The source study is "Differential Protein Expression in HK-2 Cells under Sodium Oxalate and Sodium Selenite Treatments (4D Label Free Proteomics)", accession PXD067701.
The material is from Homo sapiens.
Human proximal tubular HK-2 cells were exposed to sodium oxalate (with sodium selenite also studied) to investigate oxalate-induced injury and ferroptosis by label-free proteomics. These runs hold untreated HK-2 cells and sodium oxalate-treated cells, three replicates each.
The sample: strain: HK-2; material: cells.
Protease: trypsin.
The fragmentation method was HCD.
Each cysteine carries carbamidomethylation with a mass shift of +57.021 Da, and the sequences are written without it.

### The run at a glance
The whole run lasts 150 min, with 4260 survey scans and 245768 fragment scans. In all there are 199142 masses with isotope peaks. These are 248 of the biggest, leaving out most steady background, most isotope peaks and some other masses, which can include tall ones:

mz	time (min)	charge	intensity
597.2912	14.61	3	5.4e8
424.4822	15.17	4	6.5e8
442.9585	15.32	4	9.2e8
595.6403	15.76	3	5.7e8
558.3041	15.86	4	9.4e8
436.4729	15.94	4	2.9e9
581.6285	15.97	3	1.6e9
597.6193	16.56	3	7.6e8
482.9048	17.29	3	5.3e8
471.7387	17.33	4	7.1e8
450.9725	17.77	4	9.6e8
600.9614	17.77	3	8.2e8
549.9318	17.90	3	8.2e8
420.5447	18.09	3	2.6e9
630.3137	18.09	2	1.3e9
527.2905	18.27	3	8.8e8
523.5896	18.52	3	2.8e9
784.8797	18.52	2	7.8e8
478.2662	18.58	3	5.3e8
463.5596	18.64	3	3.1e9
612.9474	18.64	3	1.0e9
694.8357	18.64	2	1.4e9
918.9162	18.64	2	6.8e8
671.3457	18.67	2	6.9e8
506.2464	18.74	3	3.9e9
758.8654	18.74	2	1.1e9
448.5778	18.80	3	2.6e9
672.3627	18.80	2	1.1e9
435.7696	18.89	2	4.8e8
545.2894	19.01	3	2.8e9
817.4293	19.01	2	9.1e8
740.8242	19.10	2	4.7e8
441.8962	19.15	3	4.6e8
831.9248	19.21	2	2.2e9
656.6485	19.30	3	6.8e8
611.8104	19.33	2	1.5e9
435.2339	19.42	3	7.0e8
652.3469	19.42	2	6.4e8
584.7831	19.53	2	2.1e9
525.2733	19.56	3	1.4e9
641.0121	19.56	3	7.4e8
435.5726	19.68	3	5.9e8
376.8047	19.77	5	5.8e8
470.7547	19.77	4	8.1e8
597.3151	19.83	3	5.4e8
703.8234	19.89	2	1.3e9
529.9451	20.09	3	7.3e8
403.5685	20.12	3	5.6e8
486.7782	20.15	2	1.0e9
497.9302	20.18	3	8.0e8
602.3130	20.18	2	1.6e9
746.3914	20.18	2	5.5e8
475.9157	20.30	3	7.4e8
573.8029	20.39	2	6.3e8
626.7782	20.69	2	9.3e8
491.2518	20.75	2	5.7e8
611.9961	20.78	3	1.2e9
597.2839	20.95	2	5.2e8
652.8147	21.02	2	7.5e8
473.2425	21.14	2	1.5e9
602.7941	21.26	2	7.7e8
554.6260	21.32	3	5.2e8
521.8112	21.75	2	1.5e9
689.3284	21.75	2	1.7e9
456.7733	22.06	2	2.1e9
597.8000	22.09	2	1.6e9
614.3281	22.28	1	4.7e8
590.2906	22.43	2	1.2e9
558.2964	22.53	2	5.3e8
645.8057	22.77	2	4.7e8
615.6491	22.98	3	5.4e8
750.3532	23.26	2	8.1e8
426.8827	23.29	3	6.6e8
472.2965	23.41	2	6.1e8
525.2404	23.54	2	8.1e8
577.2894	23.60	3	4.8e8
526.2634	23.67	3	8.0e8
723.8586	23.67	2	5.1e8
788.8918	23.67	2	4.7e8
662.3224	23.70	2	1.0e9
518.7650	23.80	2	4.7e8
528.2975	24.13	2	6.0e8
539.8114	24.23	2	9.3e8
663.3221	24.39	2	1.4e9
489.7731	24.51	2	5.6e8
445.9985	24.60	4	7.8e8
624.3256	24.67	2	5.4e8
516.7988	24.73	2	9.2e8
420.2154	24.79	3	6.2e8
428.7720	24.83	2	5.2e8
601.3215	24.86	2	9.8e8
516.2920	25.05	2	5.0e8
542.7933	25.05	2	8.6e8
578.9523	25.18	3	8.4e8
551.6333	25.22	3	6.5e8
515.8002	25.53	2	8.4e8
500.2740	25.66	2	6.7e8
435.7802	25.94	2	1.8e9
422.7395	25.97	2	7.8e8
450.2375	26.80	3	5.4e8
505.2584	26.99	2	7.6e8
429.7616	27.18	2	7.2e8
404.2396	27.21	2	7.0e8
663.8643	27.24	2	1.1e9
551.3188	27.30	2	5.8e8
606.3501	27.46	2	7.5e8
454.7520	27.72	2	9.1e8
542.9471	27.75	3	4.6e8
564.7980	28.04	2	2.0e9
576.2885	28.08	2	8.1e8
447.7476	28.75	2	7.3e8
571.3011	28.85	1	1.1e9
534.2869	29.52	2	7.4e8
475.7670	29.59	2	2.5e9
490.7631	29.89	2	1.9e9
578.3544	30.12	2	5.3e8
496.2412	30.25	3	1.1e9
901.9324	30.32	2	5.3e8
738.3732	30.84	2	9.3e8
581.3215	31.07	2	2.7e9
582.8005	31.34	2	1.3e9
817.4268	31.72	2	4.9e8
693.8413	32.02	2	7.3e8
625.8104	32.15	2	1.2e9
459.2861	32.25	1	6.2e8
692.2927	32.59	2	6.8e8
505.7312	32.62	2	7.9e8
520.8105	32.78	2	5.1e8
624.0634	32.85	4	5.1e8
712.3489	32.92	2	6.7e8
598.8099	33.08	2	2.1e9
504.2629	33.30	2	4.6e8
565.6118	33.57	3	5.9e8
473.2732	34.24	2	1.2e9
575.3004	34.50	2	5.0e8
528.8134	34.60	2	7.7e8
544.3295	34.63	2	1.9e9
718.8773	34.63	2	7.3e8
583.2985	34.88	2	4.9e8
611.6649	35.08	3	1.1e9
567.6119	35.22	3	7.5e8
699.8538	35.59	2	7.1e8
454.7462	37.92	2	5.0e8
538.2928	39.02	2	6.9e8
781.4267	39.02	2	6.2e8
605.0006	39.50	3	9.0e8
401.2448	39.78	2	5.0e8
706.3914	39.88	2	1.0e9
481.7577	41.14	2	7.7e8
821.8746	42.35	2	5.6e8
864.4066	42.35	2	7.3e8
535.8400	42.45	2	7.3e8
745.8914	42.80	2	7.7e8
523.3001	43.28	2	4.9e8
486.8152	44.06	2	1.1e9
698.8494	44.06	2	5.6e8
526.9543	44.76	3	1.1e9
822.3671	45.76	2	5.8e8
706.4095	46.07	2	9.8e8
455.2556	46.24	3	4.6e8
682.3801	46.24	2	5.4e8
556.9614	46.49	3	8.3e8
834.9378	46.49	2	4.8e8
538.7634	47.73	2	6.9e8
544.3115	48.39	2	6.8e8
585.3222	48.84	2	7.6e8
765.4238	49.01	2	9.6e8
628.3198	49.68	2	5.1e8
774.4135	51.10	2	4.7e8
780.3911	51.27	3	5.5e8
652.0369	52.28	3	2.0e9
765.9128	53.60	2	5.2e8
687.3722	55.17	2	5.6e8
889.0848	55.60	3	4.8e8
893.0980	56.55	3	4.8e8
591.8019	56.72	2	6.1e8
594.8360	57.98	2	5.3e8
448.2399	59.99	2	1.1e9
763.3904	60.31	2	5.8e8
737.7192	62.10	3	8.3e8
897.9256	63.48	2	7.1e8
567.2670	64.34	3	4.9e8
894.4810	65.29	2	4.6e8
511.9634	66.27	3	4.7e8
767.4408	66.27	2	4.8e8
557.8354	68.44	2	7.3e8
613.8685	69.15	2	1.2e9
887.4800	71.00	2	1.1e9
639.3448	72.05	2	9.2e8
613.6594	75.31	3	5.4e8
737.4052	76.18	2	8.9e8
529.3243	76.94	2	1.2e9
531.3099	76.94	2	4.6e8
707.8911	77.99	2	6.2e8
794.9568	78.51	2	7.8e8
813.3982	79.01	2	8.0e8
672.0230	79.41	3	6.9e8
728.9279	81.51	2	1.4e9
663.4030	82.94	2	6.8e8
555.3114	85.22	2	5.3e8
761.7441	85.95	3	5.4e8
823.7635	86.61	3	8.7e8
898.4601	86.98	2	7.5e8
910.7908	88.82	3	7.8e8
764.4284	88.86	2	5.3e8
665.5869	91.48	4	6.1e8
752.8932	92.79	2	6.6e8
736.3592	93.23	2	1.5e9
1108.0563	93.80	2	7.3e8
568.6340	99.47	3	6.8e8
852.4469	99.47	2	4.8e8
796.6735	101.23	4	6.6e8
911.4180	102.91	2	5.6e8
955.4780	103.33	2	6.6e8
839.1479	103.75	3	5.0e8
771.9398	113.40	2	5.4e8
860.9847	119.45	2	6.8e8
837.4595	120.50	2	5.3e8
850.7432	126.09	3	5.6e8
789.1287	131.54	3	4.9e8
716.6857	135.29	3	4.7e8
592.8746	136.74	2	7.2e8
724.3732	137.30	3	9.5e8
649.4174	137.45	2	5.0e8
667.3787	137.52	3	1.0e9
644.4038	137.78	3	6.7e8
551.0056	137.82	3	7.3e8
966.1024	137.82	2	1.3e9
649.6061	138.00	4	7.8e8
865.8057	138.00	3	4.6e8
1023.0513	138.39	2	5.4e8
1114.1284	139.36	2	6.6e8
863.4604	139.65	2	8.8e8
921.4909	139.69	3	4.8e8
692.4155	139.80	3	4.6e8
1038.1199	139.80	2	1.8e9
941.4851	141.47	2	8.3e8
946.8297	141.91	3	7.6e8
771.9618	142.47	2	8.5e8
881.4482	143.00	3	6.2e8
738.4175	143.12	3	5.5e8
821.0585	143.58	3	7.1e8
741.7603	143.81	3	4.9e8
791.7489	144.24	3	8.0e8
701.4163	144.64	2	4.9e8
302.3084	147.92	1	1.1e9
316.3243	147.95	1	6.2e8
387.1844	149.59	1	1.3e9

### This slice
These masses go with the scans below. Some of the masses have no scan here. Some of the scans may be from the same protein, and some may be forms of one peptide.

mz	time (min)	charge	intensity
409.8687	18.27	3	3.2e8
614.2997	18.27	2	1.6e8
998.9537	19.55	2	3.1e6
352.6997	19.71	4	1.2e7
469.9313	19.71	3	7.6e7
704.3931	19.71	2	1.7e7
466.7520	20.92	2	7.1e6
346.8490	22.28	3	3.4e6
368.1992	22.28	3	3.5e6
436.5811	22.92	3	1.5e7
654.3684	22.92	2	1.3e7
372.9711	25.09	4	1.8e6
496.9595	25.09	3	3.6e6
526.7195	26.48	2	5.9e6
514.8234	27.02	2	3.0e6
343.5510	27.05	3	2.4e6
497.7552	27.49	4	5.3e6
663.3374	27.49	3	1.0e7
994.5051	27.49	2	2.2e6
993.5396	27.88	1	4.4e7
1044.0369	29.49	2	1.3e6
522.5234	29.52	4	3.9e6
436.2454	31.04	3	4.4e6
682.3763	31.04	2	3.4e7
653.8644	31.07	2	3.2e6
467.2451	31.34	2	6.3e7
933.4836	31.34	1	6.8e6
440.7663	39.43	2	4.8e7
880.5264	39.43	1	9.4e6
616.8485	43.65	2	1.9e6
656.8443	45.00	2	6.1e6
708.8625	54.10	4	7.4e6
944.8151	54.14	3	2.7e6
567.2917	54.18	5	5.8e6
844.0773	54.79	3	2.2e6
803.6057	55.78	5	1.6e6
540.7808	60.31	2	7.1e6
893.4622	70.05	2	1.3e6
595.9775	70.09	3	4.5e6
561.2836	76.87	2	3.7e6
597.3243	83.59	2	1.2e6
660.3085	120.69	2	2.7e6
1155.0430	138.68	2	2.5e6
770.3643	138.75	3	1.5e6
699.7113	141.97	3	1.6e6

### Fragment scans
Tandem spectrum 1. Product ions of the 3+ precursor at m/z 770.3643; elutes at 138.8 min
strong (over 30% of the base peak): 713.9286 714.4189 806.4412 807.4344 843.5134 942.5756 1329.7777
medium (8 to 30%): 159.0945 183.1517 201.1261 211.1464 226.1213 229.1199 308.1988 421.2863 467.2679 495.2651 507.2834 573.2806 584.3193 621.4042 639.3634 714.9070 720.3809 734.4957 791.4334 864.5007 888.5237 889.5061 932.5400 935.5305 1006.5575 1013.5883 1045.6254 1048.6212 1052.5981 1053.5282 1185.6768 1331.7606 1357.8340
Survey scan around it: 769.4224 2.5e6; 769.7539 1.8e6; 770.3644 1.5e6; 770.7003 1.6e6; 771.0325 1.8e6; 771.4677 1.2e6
Matched peaks: y6 (720.38); y9 (1053.53)
Sequence: YGMNCLIQFEDFANVNAFR
Probability: 0.60

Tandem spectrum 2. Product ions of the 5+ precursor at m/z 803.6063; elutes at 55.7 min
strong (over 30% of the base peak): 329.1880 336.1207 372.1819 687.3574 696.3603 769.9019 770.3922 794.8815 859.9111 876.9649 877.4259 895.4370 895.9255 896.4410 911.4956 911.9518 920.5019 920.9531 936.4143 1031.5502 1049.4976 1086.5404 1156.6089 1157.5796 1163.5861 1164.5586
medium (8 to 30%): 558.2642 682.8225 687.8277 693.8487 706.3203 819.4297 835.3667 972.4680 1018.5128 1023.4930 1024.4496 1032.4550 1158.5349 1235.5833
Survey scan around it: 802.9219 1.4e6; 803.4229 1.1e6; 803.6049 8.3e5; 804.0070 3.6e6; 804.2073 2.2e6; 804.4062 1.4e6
Matched peaks: none made
Sequence: no peptide assigned

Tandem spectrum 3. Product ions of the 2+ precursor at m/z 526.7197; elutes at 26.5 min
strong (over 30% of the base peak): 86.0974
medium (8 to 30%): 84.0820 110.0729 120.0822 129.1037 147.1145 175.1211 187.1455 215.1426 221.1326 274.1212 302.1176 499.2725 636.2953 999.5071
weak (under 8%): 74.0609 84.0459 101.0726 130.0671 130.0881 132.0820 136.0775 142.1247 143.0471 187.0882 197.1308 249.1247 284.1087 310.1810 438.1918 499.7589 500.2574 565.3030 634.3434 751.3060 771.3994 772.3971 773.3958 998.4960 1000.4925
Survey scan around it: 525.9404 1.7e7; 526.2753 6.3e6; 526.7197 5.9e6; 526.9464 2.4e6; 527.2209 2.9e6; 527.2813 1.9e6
Matched peaks: y1 (147.11); y3 (438.19); y5 (636.30); y6 (751.31); b2 (302.12); y1-H2O (129.10); y1-NH3 (130.09); b2-H2O (284.11); a2 (274.12); imm(T) (74.06); imm(K-NH3) (84.08)
Sequence: DWDPTCMK
Probability: 0.95

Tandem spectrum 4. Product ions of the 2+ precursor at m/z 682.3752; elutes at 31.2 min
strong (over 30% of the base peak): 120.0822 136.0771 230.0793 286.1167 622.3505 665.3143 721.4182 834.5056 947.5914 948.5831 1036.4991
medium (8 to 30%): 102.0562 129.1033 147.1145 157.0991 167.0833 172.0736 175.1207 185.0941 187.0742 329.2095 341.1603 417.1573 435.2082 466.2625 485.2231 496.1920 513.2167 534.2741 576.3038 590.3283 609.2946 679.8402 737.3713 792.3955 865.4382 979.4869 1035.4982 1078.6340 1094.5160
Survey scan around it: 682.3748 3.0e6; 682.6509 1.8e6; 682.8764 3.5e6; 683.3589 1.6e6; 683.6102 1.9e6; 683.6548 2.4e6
Matched peaks: y1 (175.12); y4 (466.26); y6 (622.35); y7 (721.42); y8 (834.51); y9 (947.59); y10 (1078.63); b2 (172.07); b3 (286.12); b4 (417.16); b5-NH3 (513.22)
Sequence: GNNMLLVGVHGPR
Probability: 0.99

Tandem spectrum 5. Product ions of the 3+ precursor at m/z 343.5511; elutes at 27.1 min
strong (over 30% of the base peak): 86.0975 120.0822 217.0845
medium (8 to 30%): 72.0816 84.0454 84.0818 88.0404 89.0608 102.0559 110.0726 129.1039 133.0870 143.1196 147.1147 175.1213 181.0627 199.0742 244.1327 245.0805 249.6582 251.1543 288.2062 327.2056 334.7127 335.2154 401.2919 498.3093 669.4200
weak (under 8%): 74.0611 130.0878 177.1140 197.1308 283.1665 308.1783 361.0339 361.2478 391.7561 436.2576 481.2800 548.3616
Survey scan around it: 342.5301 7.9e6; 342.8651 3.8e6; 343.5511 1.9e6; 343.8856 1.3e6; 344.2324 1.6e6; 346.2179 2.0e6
Matched peaks: y1 (175.12); y2 (288.21); y3 (401.29); y4 (548.36); b5 (481.28); imm(T) (74.06); imm(K-NH3) (84.08); imm(L/I) (86.10); imm(F) (120.08)
Sequence: KPPGTFLLR
Probability: 0.95

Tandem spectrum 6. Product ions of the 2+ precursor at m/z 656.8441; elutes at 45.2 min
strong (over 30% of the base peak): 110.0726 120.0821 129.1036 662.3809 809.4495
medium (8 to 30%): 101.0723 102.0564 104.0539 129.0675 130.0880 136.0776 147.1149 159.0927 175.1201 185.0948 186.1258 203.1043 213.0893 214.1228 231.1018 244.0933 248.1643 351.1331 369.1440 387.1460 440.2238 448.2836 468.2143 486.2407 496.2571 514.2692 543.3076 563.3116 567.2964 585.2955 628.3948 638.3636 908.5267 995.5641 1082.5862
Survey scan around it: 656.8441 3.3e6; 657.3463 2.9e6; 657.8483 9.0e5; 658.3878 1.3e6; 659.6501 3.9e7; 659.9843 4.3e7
Matched peaks: y1 (147.11); y2 (248.16); y4 (448.28); y5 (563.31); y6 (662.38); y7 (809.45); y8 (908.53); y9 (995.56); y10 (1082.59); b2 (231.10); y1-H2O (129.10); y1-NH3 (130.09); b2-H2O (213.09); a1 (102.06); a2 (203.10); imm(F) (120.08)
Sequence: ETSSVFVDSLTK
Probability: 0.99

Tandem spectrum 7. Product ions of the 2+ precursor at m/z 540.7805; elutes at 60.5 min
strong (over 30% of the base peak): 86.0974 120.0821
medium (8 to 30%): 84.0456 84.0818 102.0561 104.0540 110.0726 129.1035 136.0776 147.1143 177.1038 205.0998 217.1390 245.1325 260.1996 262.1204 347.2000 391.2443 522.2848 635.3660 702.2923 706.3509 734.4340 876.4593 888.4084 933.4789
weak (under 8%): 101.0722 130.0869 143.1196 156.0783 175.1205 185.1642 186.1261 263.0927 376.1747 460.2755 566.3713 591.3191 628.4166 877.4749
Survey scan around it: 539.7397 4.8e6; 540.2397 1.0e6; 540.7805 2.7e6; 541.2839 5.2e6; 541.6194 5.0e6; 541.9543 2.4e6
Matched peaks: y1 (147.11); y3 (347.20); y4 (460.28); y5 (591.32); y6 (706.35); y8 (876.46); y9 (933.48); b2 (205.10); b3 (262.12); y1-H2O (129.10); y1-NH3 (130.09); a2 (177.10); int ML-CO (217.14); int ML (245.13); imm(E-H2O) (84.05); imm(K-NH3) (84.08); imm(L/I) (86.10); imm(E) (102.06); imm(M) (104.05); imm(F) (120.08)
Sequence: FGGLDMLAEK
Probability: 0.99

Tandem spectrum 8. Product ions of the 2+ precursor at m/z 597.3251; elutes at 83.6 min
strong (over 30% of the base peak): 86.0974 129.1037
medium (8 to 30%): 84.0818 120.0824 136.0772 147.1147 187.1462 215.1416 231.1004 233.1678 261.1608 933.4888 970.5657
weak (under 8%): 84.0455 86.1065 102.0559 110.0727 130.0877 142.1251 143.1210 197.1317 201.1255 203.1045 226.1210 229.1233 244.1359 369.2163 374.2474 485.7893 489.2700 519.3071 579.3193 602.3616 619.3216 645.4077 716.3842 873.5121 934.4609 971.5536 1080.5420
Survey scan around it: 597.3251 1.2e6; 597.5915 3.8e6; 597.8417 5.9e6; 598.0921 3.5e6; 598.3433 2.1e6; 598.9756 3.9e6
Matched peaks: y1 (147.11); y9 (933.49); y10 (1080.54); b2 (261.16); y1-H2O (129.10); y1-NH3 (130.09); a2 (233.17); imm(E-H2O) (84.05); imm(K-NH3) (84.08); imm(L/I) (86.10); imm(E) (102.06); imm(F) (120.08)
Sequence: IFGGLDMLAEK
Probability: 0.85

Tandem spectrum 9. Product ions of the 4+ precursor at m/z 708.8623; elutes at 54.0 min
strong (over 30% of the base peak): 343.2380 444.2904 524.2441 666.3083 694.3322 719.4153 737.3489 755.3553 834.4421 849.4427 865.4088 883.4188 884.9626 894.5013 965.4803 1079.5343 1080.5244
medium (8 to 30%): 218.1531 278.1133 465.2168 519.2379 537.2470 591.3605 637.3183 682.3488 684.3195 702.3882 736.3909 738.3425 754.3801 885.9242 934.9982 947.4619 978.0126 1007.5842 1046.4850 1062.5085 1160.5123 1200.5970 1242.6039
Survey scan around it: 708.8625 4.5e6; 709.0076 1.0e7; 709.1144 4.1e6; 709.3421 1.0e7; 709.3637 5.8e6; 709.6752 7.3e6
Matched peaks: y14 2+ (849.44); y15 2+ (884.96); y17 2+ (978.01); b8 (694.33); y3-H2O (343.24); b12-H2O (1046.49); b12-NH3 2+ (524.24)
Sequence: GGHSGQLGPSSVAPSFRPEDELEHLTK
Probability: 0.60

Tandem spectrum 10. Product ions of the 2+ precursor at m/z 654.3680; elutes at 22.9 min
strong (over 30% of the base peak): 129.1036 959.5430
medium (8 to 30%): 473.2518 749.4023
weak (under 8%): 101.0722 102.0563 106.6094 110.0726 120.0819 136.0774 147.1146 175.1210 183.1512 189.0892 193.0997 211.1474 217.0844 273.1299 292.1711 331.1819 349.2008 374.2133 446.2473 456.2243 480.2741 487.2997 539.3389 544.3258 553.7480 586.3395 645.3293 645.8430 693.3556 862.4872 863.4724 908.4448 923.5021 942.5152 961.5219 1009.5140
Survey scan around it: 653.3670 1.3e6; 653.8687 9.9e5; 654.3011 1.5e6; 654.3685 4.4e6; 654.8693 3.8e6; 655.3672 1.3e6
Matched peaks: y1 (175.12); y4 (473.25); y5 (586.34); y6 (749.40); y7 (862.49); y8 (959.54); y8 2+ (480.27); y9 2+ (544.33); b4 (446.25); y4-NH3 (456.22); y8-NH3 (942.52); b3-H2O (331.18); a2 (193.10); int PL-CO (183.15); int PL (211.15); int YK (292.17); int PLY (374.21); int PLYI (487.30); imm(Y) (136.08)
Sequence: GYKPLYIPSNR
Probability: 0.99

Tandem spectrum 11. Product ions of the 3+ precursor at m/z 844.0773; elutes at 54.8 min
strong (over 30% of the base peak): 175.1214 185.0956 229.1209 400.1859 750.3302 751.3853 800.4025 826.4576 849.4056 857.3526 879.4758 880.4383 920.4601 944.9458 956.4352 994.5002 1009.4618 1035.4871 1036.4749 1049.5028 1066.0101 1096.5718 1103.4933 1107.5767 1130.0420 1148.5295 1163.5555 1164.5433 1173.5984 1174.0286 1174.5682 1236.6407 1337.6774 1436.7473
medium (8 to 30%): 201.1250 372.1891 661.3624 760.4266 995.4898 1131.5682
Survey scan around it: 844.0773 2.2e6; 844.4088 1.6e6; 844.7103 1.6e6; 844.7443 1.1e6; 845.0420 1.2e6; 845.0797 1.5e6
Matched peaks: y1 (175.12); y7 (879.48); y8 (994.50); y9 (1107.58); y10 (1236.64); y11 (1337.68); y12 (1436.75); y13 2+ (800.40); y15 2+ (944.95); y16 2+ (1009.46); y17 2+ (1066.01); y19 2+ (1130.04); b2 (185.10); b5 (400.19); y20-H2O 2+ (1164.54); a5 (372.19)
Sequence: SPSGALEECYVTEIDQDKYAVR
Probability: 0.99

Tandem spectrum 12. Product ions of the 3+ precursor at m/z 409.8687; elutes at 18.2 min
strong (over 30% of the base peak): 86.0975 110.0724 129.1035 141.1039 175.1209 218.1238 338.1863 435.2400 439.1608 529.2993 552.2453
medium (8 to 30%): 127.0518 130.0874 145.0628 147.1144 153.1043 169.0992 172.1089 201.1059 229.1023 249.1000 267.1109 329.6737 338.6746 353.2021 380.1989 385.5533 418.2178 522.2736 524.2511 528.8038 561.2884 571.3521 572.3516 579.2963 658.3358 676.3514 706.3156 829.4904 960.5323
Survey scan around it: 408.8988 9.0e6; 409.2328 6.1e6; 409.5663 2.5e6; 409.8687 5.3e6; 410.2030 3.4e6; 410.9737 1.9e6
Matched peaks: y1 (175.12); y2 (338.19); y3 (435.24); y3 2+ (218.12); y4 (522.27); y5 (579.30); y6 (676.35); y6 2+ (338.67); b4 (439.16); b5 (552.25); b7 (706.32); y3-NH3 (418.22); y5-H2O (561.29); y6-H2O (658.34); y6-H2O 2+ (329.67); a2 (145.06); a5 (524.25); int EH-H2O (249.10); int EH (267.11); int EHI (380.20); imm(L/I) (86.10); imm(H) (110.07)
Sequence: GDEHIPGSPYR
Probability: 0.99

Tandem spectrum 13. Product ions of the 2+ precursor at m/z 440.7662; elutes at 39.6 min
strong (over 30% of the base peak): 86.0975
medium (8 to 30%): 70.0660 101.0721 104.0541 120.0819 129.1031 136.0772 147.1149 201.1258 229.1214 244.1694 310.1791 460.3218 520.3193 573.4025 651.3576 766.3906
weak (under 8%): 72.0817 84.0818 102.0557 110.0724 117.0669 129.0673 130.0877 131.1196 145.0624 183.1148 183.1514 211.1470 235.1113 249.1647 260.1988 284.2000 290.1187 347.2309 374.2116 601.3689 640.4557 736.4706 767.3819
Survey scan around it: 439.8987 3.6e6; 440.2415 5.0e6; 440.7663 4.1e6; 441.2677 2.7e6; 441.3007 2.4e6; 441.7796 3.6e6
Matched peaks: y1 (147.11); y2 (260.20); y3 (347.23); y4 (460.32); y5 (573.40); y6 (736.47); b2 (145.06); y1-H2O (129.10); y1-NH3 (130.09); b3-H2O (290.12); a2 (117.07); int IS-H2O (183.11); int IS (201.13); imm(K-NH3) (84.08); imm(L/I) (86.10); imm(Y) (136.08)
Sequence: GSYLISIK
Probability: 0.99

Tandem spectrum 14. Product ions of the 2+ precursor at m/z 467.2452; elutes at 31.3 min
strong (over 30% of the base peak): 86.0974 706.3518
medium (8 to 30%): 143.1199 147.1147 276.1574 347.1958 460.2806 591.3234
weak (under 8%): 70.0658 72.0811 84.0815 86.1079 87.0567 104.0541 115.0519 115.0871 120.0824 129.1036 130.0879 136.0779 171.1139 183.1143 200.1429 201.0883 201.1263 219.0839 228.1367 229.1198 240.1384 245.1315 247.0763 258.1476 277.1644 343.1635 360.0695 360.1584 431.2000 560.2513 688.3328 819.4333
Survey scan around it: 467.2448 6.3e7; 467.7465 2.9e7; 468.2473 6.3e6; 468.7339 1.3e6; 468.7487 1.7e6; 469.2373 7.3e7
Compared with scan 7, the neutral mass is about 147.07 Da lighter. Recurring here: scan 7's y1, y3, y4, y5 and y6. Moved by the same mass: that scan's b3 to 115.05 (b2 here).
Matched peaks: y1 (147.11); y2 (276.16); y3 (347.20); y4 (460.28); y5 (591.32); y6 (706.35); y7 (819.43); b2 (115.05); b3 (228.14); b4 (343.16); y1-H2O (129.10); y1-NH3 (130.09); y2-H2O (258.15); y6-H2O (688.33); a2 (87.06); a3 (200.14); int GL-CO (143.12); int GL (171.11); int AE (201.09); int LD-CO (201.13); int DM-CO (219.08); int LD (229.12); int DM (247.08); int DMLA (431.20); imm(K-NH3) (84.08); imm(L/I) (86.10); imm(M) (104.05)
Sequence: GGLDMLAEK
Probability: 0.99

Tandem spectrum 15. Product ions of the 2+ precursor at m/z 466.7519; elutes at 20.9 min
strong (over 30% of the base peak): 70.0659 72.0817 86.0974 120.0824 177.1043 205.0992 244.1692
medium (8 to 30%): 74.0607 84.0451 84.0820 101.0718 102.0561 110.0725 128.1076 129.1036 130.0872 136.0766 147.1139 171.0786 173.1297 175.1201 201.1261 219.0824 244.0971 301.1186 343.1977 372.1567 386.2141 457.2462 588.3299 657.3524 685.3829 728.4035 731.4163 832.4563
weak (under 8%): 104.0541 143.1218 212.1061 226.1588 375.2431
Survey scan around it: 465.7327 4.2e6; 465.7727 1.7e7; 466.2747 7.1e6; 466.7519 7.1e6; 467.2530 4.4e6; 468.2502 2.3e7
Matched peaks: y1 (147.11); y2 (244.17); y6 (657.35); y7 (728.40); b2 (205.10); y1-H2O (129.10); y1-NH3 (130.09); y2-H2O (226.16); a2 (177.10); int DQ (244.10); int GDQ (301.12); int AGDQ (372.16); imm(P) (70.07); imm(Q-NH3) (84.05); imm(K-NH3) (84.08); imm(L/I) (86.10); imm(Q) (101.07); imm(F) (120.08)
Sequence: GFAGDQIPK
Probability: 0.98

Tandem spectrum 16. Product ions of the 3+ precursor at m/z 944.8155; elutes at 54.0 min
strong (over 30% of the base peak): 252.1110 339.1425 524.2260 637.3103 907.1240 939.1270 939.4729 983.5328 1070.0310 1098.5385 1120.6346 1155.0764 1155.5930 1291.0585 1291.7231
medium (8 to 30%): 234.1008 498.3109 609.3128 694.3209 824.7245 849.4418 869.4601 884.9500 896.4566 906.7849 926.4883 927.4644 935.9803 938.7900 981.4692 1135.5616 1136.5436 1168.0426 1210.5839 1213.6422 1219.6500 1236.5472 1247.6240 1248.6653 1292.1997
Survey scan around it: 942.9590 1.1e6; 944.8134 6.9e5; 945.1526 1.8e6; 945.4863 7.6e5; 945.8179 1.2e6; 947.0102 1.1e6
Matched peaks: y4 (498.31); y7 (869.46); y10 (1210.58); y14 2+ (849.44); y15 2+ (884.95); y19 2+ (1070.03); y20 2+ (1098.54); y21 2+ (1155.08); y23 2+ (1247.62); y25 3+ (906.78); b3 (252.11); b4 (339.14); b6 (524.23); b7 (637.31); b8 (694.32); b13 (1135.56); b23 2+ (1168.04); b3-H2O (234.10); a7 (609.31); p-H2O 3+ (938.79); p-NH3 3+ (939.13); y25 3+ M+1 (907.12)
Sequence: GGHSGQLGPSSVAPSFRPEDELEHLTK
Probability: 0.90

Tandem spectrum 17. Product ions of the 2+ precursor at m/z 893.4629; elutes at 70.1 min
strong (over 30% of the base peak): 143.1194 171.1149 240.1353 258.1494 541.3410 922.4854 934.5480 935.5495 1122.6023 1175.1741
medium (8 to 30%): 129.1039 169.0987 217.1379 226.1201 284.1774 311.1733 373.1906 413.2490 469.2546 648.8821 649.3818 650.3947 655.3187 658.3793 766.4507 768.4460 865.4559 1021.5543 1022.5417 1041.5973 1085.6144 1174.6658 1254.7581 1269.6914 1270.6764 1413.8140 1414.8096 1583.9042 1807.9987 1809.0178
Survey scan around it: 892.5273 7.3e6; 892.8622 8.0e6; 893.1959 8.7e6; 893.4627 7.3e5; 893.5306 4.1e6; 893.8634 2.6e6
Matched peaks: y2 (284.18); y5 (469.25); y7 (655.32); y9 (865.46); y10 (922.49); y11 (1021.55); y12 (1122.60); y13 (1269.69); y1-H2O (129.10)
Sequence: GSPFQFTVGPLGEGGAHK
Probability: 0.90

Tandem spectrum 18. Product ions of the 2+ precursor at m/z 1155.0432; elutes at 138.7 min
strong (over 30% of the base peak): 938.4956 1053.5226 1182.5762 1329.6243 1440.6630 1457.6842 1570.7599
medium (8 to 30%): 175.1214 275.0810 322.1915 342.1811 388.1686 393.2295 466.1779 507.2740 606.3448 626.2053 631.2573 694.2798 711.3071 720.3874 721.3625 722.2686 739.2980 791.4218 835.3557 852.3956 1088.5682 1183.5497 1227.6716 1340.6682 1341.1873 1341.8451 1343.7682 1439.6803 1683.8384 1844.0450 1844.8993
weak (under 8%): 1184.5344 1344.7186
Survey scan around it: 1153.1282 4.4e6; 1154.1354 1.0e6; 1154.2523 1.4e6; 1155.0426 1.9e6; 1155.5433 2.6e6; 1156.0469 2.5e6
Matched peaks: y1 (175.12); y2 (322.19); y3 (393.23); y4 (507.27); y5 (606.34); y6 (720.39); y7 (791.42); y8 (938.50); y9 (1053.52); y10 (1182.58); y11 (1329.62); y12 (1457.68); y13 (1570.76); y14 (1683.84); b4 (466.18); b5 (626.21); b6 (739.30); b7 (852.40); y12-H2O (1439.68); y12-NH3 (1440.66); b6-NH3 (722.27); b7-NH3 (835.36); a6 (711.31); int NCL (388.17)
Sequence: YGMNCLIQFEDFANVNAFR
Probability: 0.99

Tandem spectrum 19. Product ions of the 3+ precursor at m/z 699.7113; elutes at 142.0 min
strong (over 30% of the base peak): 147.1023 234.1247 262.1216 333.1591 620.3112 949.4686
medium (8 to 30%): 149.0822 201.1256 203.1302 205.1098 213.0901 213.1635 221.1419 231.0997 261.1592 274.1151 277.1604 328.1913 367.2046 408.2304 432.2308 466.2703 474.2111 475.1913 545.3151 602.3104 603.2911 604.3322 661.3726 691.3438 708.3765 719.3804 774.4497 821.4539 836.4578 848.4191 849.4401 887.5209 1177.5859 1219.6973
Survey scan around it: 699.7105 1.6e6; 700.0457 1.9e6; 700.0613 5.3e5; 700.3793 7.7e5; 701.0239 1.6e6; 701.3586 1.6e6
Matched peaks: y2 (261.16); y3 (408.23); y5 (620.31); y6 (719.38); y7 (848.42); y8 (949.47); y10 (1177.59); b2 (262.12); b3 (333.16); b4 (432.23); b5 (545.32); b6 (708.38); y5-NH3 (603.29); b6-NH3 (691.34); a2 (234.12); int PD (213.09); int VI (213.16); int TE (231.10); int IY (277.16); int LVD (328.19)
Sequence: NFAVIYLVDITEVPDFNK
Probability: 0.99

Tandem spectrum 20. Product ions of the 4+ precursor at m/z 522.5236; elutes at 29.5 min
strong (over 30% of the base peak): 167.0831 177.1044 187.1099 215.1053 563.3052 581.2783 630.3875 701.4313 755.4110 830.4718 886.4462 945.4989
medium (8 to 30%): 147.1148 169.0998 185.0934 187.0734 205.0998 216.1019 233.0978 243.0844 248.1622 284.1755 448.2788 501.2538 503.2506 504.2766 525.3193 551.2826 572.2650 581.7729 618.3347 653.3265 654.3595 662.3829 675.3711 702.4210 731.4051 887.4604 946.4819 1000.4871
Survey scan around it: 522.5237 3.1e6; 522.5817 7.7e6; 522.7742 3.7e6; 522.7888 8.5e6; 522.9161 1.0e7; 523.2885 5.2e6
Compared with scan 6, the neutral mass is about 774.39 Da heavier. Shared peaks include that scan's y1, y2, y4, y5 and y6.
Matched peaks: y1 (147.11); y2 (248.16); y4 (448.28); y5 (563.31); y6 (662.38); b2 (187.11); b9 2+ (503.25); b2-H2O (169.10); b11-H2O 2+ (581.28); b11-NH3 2+ (581.77)
Sequence: VSNHSLHETSSVFVDSLTK
Probability: 0.90

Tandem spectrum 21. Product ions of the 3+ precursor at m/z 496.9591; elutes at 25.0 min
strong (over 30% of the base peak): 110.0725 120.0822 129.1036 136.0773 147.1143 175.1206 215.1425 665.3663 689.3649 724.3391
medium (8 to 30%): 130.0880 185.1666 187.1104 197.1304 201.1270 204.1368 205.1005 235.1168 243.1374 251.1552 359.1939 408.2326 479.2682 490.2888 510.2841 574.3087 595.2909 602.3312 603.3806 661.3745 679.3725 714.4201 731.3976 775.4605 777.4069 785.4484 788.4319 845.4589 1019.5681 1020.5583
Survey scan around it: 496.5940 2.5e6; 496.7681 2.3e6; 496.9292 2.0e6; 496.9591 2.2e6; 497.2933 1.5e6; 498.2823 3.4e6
Matched peaks: y1 (147.11); y3 (359.19); y6 (714.42); y7 (785.45); y9 (1019.57); y9 2+ (510.28); b2 (243.14); b7 (775.46); y1-H2O (129.10); y1-NH3 (130.09); y12-H2O 2+ (679.37); a2 (215.14); int PHALEL (661.37); imm(H) (110.07)
Sequence: LEVKPHALELPDK
Probability: 0.99

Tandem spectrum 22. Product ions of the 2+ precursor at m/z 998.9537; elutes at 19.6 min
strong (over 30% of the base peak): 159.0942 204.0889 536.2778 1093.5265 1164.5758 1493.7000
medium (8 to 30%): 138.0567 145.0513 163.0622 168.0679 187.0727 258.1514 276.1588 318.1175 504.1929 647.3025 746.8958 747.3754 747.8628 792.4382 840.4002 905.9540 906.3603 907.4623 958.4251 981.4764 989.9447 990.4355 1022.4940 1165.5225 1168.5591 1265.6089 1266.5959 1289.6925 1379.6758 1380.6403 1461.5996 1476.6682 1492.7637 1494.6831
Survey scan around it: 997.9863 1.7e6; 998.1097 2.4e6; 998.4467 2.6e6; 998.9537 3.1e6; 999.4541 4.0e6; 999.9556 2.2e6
Matched peaks: y2 (276.16); y4 (536.28); y6 (792.44); y7 (907.46); y8 (1022.49); y9 (1093.53); y10 (1164.58); y11 (1265.61); y12 (1379.68); y13 (1493.70); y14 2+ (840.40); b2 (187.07); b3 (318.12); b4 (504.19); b13 (1461.60); y2-H2O (258.15); y5-NH3 (647.30); y13-NH3 (1476.67); p-H2O 2+ (989.94); p-NH3 2+ (990.44); imm(W) (159.09)
Sequence: GEMWNNTAADDKQPYEK
Probability: 0.99

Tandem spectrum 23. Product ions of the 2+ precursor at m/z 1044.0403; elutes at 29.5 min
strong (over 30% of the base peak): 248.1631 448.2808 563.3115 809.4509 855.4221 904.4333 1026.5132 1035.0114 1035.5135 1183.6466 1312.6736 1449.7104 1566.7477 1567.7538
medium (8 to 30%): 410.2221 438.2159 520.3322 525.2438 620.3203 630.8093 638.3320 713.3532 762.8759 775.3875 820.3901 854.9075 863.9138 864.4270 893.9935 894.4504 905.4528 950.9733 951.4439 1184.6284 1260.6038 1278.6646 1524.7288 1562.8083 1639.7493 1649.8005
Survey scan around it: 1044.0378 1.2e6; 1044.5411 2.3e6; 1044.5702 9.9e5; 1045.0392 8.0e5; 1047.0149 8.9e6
The same neutral mass as scan 20, in a different charge state and at about the same time. The peaks in common include that scan's y2, y4 and y5.
Matched peaks: y2 (248.16); y4 (448.28); y5 (563.31); y7 (809.45); y11 (1183.65); y12 (1312.67); y13 (1449.71); y14 (1562.81); y17 2+ (950.97); b4 (438.22); b5 (525.24); b6 (638.33); b7 (775.39); b8 (904.43); b13 2+ (713.35); b14 (1524.73); b14 2+ (762.88); b15 (1639.75); b15 2+ (820.39); b16 2+ (863.91); b6-H2O (620.32); b12-H2O (1260.60); b12-H2O 2+ (630.81); b16-H2O 2+ (854.91); p-H2O 2+ (1035.01); p-NH3 2+ (1035.51)
Sequence: VSNHSLHETSSVFVDSLTK
Probability: 0.99

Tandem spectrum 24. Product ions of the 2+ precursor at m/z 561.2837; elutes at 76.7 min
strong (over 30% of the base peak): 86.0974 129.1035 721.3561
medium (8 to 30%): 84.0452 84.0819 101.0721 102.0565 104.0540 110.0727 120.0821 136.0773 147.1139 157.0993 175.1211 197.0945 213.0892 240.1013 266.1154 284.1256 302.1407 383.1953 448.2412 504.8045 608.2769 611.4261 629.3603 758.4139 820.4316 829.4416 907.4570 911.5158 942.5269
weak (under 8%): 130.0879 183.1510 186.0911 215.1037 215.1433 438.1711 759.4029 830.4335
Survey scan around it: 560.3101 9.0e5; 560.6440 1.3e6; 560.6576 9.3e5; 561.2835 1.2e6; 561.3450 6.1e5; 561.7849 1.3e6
Matched peaks: y1 (175.12); y3 (448.24); y4 (608.28); y5 (721.36); y6 (820.43); y7 (907.46); b2 (215.10); b3 (302.14); b2-H2O (197.09); b3-H2O (284.13); b4-H2O (383.20); imm(L/I) (86.10)
Sequence: [+42.0106]-ATSVLCCLR
Probability: 0.99

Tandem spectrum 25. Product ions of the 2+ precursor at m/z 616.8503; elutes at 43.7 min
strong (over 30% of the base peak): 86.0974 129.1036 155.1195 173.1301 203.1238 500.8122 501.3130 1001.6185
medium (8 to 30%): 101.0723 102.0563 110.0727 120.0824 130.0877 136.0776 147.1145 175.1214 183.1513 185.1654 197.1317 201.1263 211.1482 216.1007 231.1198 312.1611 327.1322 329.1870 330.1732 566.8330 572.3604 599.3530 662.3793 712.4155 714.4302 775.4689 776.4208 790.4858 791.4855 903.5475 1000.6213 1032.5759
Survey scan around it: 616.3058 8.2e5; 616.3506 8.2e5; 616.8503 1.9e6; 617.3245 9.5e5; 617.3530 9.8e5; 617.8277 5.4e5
Matched peaks: y1 (147.11); y6 (662.38); y7 (775.47); y9 (1032.58); b2 (201.13); b3 (330.17); y1-H2O (129.10); y1-NH3 (130.09); y3-H2O (329.19); b3-H2O (312.16); a2 (173.13); imm(L/I) (86.10); imm(Q) (101.07); imm(E) (102.06)
Sequence: SIEQLTTLAEK
Probability: 0.85

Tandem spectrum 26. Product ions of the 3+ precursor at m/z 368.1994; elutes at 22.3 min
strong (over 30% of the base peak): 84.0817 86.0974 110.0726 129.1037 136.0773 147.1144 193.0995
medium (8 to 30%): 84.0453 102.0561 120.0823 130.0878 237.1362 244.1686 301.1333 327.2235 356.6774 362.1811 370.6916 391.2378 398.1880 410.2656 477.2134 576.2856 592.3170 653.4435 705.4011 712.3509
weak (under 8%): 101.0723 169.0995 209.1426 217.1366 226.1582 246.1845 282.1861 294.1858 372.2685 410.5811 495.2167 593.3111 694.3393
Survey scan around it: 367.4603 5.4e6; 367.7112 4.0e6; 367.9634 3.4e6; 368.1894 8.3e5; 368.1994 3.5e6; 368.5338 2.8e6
Matched peaks: y1 (147.11); y2 (294.19); y3 (391.24); y6 (592.32); y7 (705.40); b3 (398.19); b7 (712.35); b7 2+ (356.68); y1-H2O (129.10); y1-NH3 (130.09); b7-H2O (694.34); int YH (301.13); imm(K-NH3) (84.08); imm(L/I) (86.10); imm(H) (110.07); imm(F) (120.08); imm(Y) (136.08)
Sequence: PYHIGGSPFK
Probability: 0.99

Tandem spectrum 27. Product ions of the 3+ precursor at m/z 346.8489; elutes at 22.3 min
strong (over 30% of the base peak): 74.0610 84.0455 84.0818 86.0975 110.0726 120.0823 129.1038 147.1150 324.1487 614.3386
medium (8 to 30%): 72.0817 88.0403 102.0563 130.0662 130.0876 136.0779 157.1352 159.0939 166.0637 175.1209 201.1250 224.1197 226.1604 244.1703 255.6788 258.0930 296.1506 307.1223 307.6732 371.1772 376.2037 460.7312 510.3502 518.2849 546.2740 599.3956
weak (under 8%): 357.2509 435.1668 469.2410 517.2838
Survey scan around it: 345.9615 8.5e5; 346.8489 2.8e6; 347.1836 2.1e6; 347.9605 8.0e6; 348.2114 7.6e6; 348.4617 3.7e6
Matched peaks: y1 (147.12); y1 2+ (74.06); y2 (244.17); y3 (357.25); y4 (517.28); y5 (614.34); y5 2+ (307.67); y6 2+ (376.20); y7 2+ (469.24); y1-H2O (129.10); y1-NH3 (130.09); y7-NH3 2+ (460.73); int PC (258.09); int WH (324.15); int PCL (371.18); imm(K-NH3) (84.08); imm(L/I) (86.10); imm(H) (110.07); imm(W) (159.09)
Sequence: TWHPCLPK
Probability: 0.99

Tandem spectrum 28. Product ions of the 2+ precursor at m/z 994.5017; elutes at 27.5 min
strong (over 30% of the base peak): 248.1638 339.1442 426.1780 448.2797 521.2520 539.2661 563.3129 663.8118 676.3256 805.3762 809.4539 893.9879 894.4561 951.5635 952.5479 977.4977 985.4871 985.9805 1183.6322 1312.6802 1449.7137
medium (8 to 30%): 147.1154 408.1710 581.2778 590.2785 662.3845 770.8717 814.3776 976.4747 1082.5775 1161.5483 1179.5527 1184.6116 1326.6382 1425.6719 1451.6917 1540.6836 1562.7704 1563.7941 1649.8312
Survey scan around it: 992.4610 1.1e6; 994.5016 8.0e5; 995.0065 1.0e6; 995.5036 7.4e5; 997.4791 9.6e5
Relative to scan 20, the neutral mass is about 99.08 Da lighter. Shared peaks include that scan's y1, y2, y4, y5 and y6.
Matched peaks: y1 (147.12); y2 (248.16); y4 (448.28); y5 (563.31); y6 (662.38); y7 (809.45); y10 (1082.58); y11 (1183.63); y12 (1312.68); y13 (1449.71); y15 (1649.83); b3 (339.14); b4 (426.18); b5 (539.27); b6 (676.33); b11 (1179.55); b11 2+ (590.28); b12 (1326.64); b12 2+ (663.81); b13 (1425.67); b14 (1540.68); b14 2+ (770.87); b15 2+ (814.38); b4-H2O (408.17); b5-H2O (521.25); b11-H2O (1161.55); b11-H2O 2+ (581.28); b15-H2O 2+ (805.38); p-H2O 2+ (985.49); p-NH3 2+ (985.98)
Sequence: SNHSLHETSSVFVDSLTK
Probability: 0.99

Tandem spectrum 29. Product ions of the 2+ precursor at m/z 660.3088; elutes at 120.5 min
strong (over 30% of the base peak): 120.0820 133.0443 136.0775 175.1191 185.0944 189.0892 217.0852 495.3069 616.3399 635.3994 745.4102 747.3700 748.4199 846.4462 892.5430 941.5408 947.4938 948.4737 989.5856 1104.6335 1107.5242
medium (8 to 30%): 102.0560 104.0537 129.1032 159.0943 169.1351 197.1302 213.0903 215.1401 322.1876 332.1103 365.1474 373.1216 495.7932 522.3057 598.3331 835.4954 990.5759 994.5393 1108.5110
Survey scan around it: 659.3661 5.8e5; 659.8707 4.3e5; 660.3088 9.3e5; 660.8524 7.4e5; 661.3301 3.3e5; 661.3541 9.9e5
Matched peaks: y1 (175.12); y2 (322.19); y4 (616.34); y5 (747.37); y6 (846.45); y7 (947.49); y8 (1107.52); b2 (213.09); b3 (373.12); a2 (185.09); imm(M) (104.05); imm(F) (120.08); imm(C(cam)) (133.04)
Sequence: DPCTVMFFFR
Probability: 0.99

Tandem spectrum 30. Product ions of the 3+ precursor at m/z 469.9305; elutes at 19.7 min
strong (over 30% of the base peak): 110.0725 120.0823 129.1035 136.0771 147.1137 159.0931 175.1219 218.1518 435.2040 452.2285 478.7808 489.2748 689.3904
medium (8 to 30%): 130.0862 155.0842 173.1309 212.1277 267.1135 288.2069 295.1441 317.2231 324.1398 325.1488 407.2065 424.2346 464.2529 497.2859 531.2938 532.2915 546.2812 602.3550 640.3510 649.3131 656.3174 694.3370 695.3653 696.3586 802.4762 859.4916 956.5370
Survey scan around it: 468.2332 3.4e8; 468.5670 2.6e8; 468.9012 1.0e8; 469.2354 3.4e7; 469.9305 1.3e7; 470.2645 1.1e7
Matched peaks: y1 (147.11); y2 (218.15); y3 (317.22); y5 (489.27); y6 (602.36); y7 (689.39); y8 (802.48); y9 (859.49); y10 (956.54); y10 2+ (478.78); y13 2+ (640.35); b4 (452.23); b11 2+ (546.28); y1-H2O (129.10); y1-NH3 (130.09); b4-NH3 (435.20); b6-NH3 2+ (295.14); a4 (424.23); p-NH3 3+ (464.25); int PG (155.08); int EH (267.11); imm(H) (110.07)
Sequence: KGEHPGLSIGDVAK
Probability: 0.99

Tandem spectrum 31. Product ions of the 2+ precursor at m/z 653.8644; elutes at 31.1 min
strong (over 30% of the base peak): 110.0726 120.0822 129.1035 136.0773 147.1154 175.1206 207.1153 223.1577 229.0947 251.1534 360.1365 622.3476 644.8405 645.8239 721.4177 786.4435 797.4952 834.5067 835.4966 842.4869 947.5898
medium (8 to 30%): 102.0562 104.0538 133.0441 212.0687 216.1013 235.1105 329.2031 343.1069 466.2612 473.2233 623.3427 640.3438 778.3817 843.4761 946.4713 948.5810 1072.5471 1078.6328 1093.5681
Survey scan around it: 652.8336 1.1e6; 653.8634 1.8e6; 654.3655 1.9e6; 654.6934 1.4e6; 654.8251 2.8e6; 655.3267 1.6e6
Relative to scan 4, the neutral mass is about 57.02 Da lighter. The two peak together, so the shorter may have broken off the longer in the ion source. Shared peaks include that scan's y1, y4, y6, y7, y8, y9 and y10. Shifted by that mass: that scan's b3 to 229.09 (b2 here), b4 to 360.14 (b3 here).
Matched peaks: y1 (175.12); y4 (466.26); y6 (622.35); y7 (721.42); y8 (834.51); y9 (947.59); y10 (1078.63); b2 (229.09); b3 (360.14); b4 (473.22); b2-NH3 (212.07); b3-NH3 (343.11); imm(M) (104.05); imm(H) (110.07)
Sequence: NNMLLVGVHGPR
Probability: 0.99

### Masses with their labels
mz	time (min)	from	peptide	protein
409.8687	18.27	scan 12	GDEHIPGSPYR	FLNA
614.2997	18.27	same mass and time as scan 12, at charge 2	GDEHIPGSPYR	FLNA
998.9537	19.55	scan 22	GEMWNNTAADDKQPYEK	HMGB1
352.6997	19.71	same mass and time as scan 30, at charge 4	KGEHPGLSIGDVAK	HMGB1 (or a close relative)
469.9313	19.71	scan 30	KGEHPGLSIGDVAK	HMGB1 (or a close relative)
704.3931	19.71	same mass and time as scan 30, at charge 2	KGEHPGLSIGDVAK	HMGB1 (or a close relative)
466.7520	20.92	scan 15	GFAGDQIPK	ACTR1A (or a close relative)
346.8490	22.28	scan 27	TWHPCLPK	PLSCR1
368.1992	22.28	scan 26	PYHIGGSPFK	FLNA
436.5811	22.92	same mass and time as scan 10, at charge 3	GYKPLYIPSNR	PRKCSH
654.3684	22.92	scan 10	GYKPLYIPSNR	PRKCSH
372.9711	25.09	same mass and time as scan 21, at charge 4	LEVKPHALELPDK	RPL7L1
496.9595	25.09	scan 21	LEVKPHALELPDK	RPL7L1
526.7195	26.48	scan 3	DWDPTCMK	TXNL4A
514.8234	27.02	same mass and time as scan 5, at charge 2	KPPGTFLLR	STAT3
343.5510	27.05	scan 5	KPPGTFLLR	STAT3
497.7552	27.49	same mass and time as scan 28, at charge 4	SNHSLHETSSVFVDSLTK	FLNA
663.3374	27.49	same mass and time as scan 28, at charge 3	SNHSLHETSSVFVDSLTK	FLNA
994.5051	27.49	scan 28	SNHSLHETSSVFVDSLTK	FLNA
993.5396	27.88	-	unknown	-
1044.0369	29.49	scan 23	VSNHSLHETSSVFVDSLTK	FLNA
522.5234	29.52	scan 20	VSNHSLHETSSVFVDSLTK	FLNA
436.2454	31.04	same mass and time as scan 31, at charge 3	NNMLLVGVHGPR	FLNA
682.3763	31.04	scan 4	GNNMLLVGVHGPR	FLNA
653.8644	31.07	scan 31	NNMLLVGVHGPR	FLNA
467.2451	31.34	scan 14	GGLDMLAEK	ANP32B
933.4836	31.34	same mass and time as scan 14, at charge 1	GGLDMLAEK	ANP32B
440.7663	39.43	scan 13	GSYLISIK	FLNA
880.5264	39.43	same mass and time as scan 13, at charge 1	GSYLISIK	FLNA
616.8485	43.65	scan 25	SIEQLTTLAEK	STAT3
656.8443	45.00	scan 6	ETSSVFVDSLTK	FLNA
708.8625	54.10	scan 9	GGHSGQLGPSSVAPSFRPEDELEHLTK (uncertain)	LPP, if the peptide is right
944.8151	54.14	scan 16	GGHSGQLGPSSVAPSFRPEDELEHLTK	LPP
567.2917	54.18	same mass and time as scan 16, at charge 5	GGHSGQLGPSSVAPSFRPEDELEHLTK	LPP
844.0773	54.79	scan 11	SPSGALEECYVTEIDQDKYAVR	FLNA
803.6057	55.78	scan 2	unknown	-
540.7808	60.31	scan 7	FGGLDMLAEK	ANP32B
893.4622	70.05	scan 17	GSPFQFTVGPLGEGGAHK	FLNA (or a close relative)
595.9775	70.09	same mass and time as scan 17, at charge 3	GSPFQFTVGPLGEGGAHK	FLNA (or a close relative)
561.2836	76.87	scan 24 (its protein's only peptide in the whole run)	[+42.0106]-ATSVLCCLR	SPRYD7 (rests on one peptide)
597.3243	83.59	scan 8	IFGGLDMLAEK	ANP32B
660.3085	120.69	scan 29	DPCTVMFFFR	TXNL4A
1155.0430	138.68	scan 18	YGMNCLIQFEDFANVNAFR	ME1
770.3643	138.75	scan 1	YGMNCLIQFEDFANVNAFR (uncertain)	ME1, if the peptide is right
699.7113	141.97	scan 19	NFAVIYLVDITEVPDFNK	TXNL4A

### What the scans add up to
- Scans 3, 19 and 29: 3 peptides of Thioredoxin-like protein 4A (TXNL4A, P83876). These scans cover residues 33-40, 54-71 and 77-86 of its 142 residues.
- Scans 4, 6, 11, 12, 13, 17, 20, 23, 26, 28 and 31: 10 peptides of Filamin-A (FLNA, P21333). These scans cover residues 2223-2240, 2370-2391, 2493-2500, 2504-2513, 2522-2540, 2586-2598 and 2633-2643 of its 2647 residues. 1 of the peptides could also come from a close relative.
- Scans 5 and 25: 2 peptides of Signal transducer and activator of transcription 3 (STAT3, P40763). These scans cover residues 521-531 and 601-609 of its 770 residues.
- Scans 7, 8 and 14: 3 peptides of Acidic leucine-rich nuclear phosphoprotein 32 family member B (ANP32B, Q92688). These scans cover residues 76-86 of its 251 residues.
- Scans 22 and 30: 2 peptides of High mobility group protein B1 (HMGB1, P09429). These scans cover residues 114-127 and 130-146 of its 215 residues. 1 of the peptides could also come from a close relative.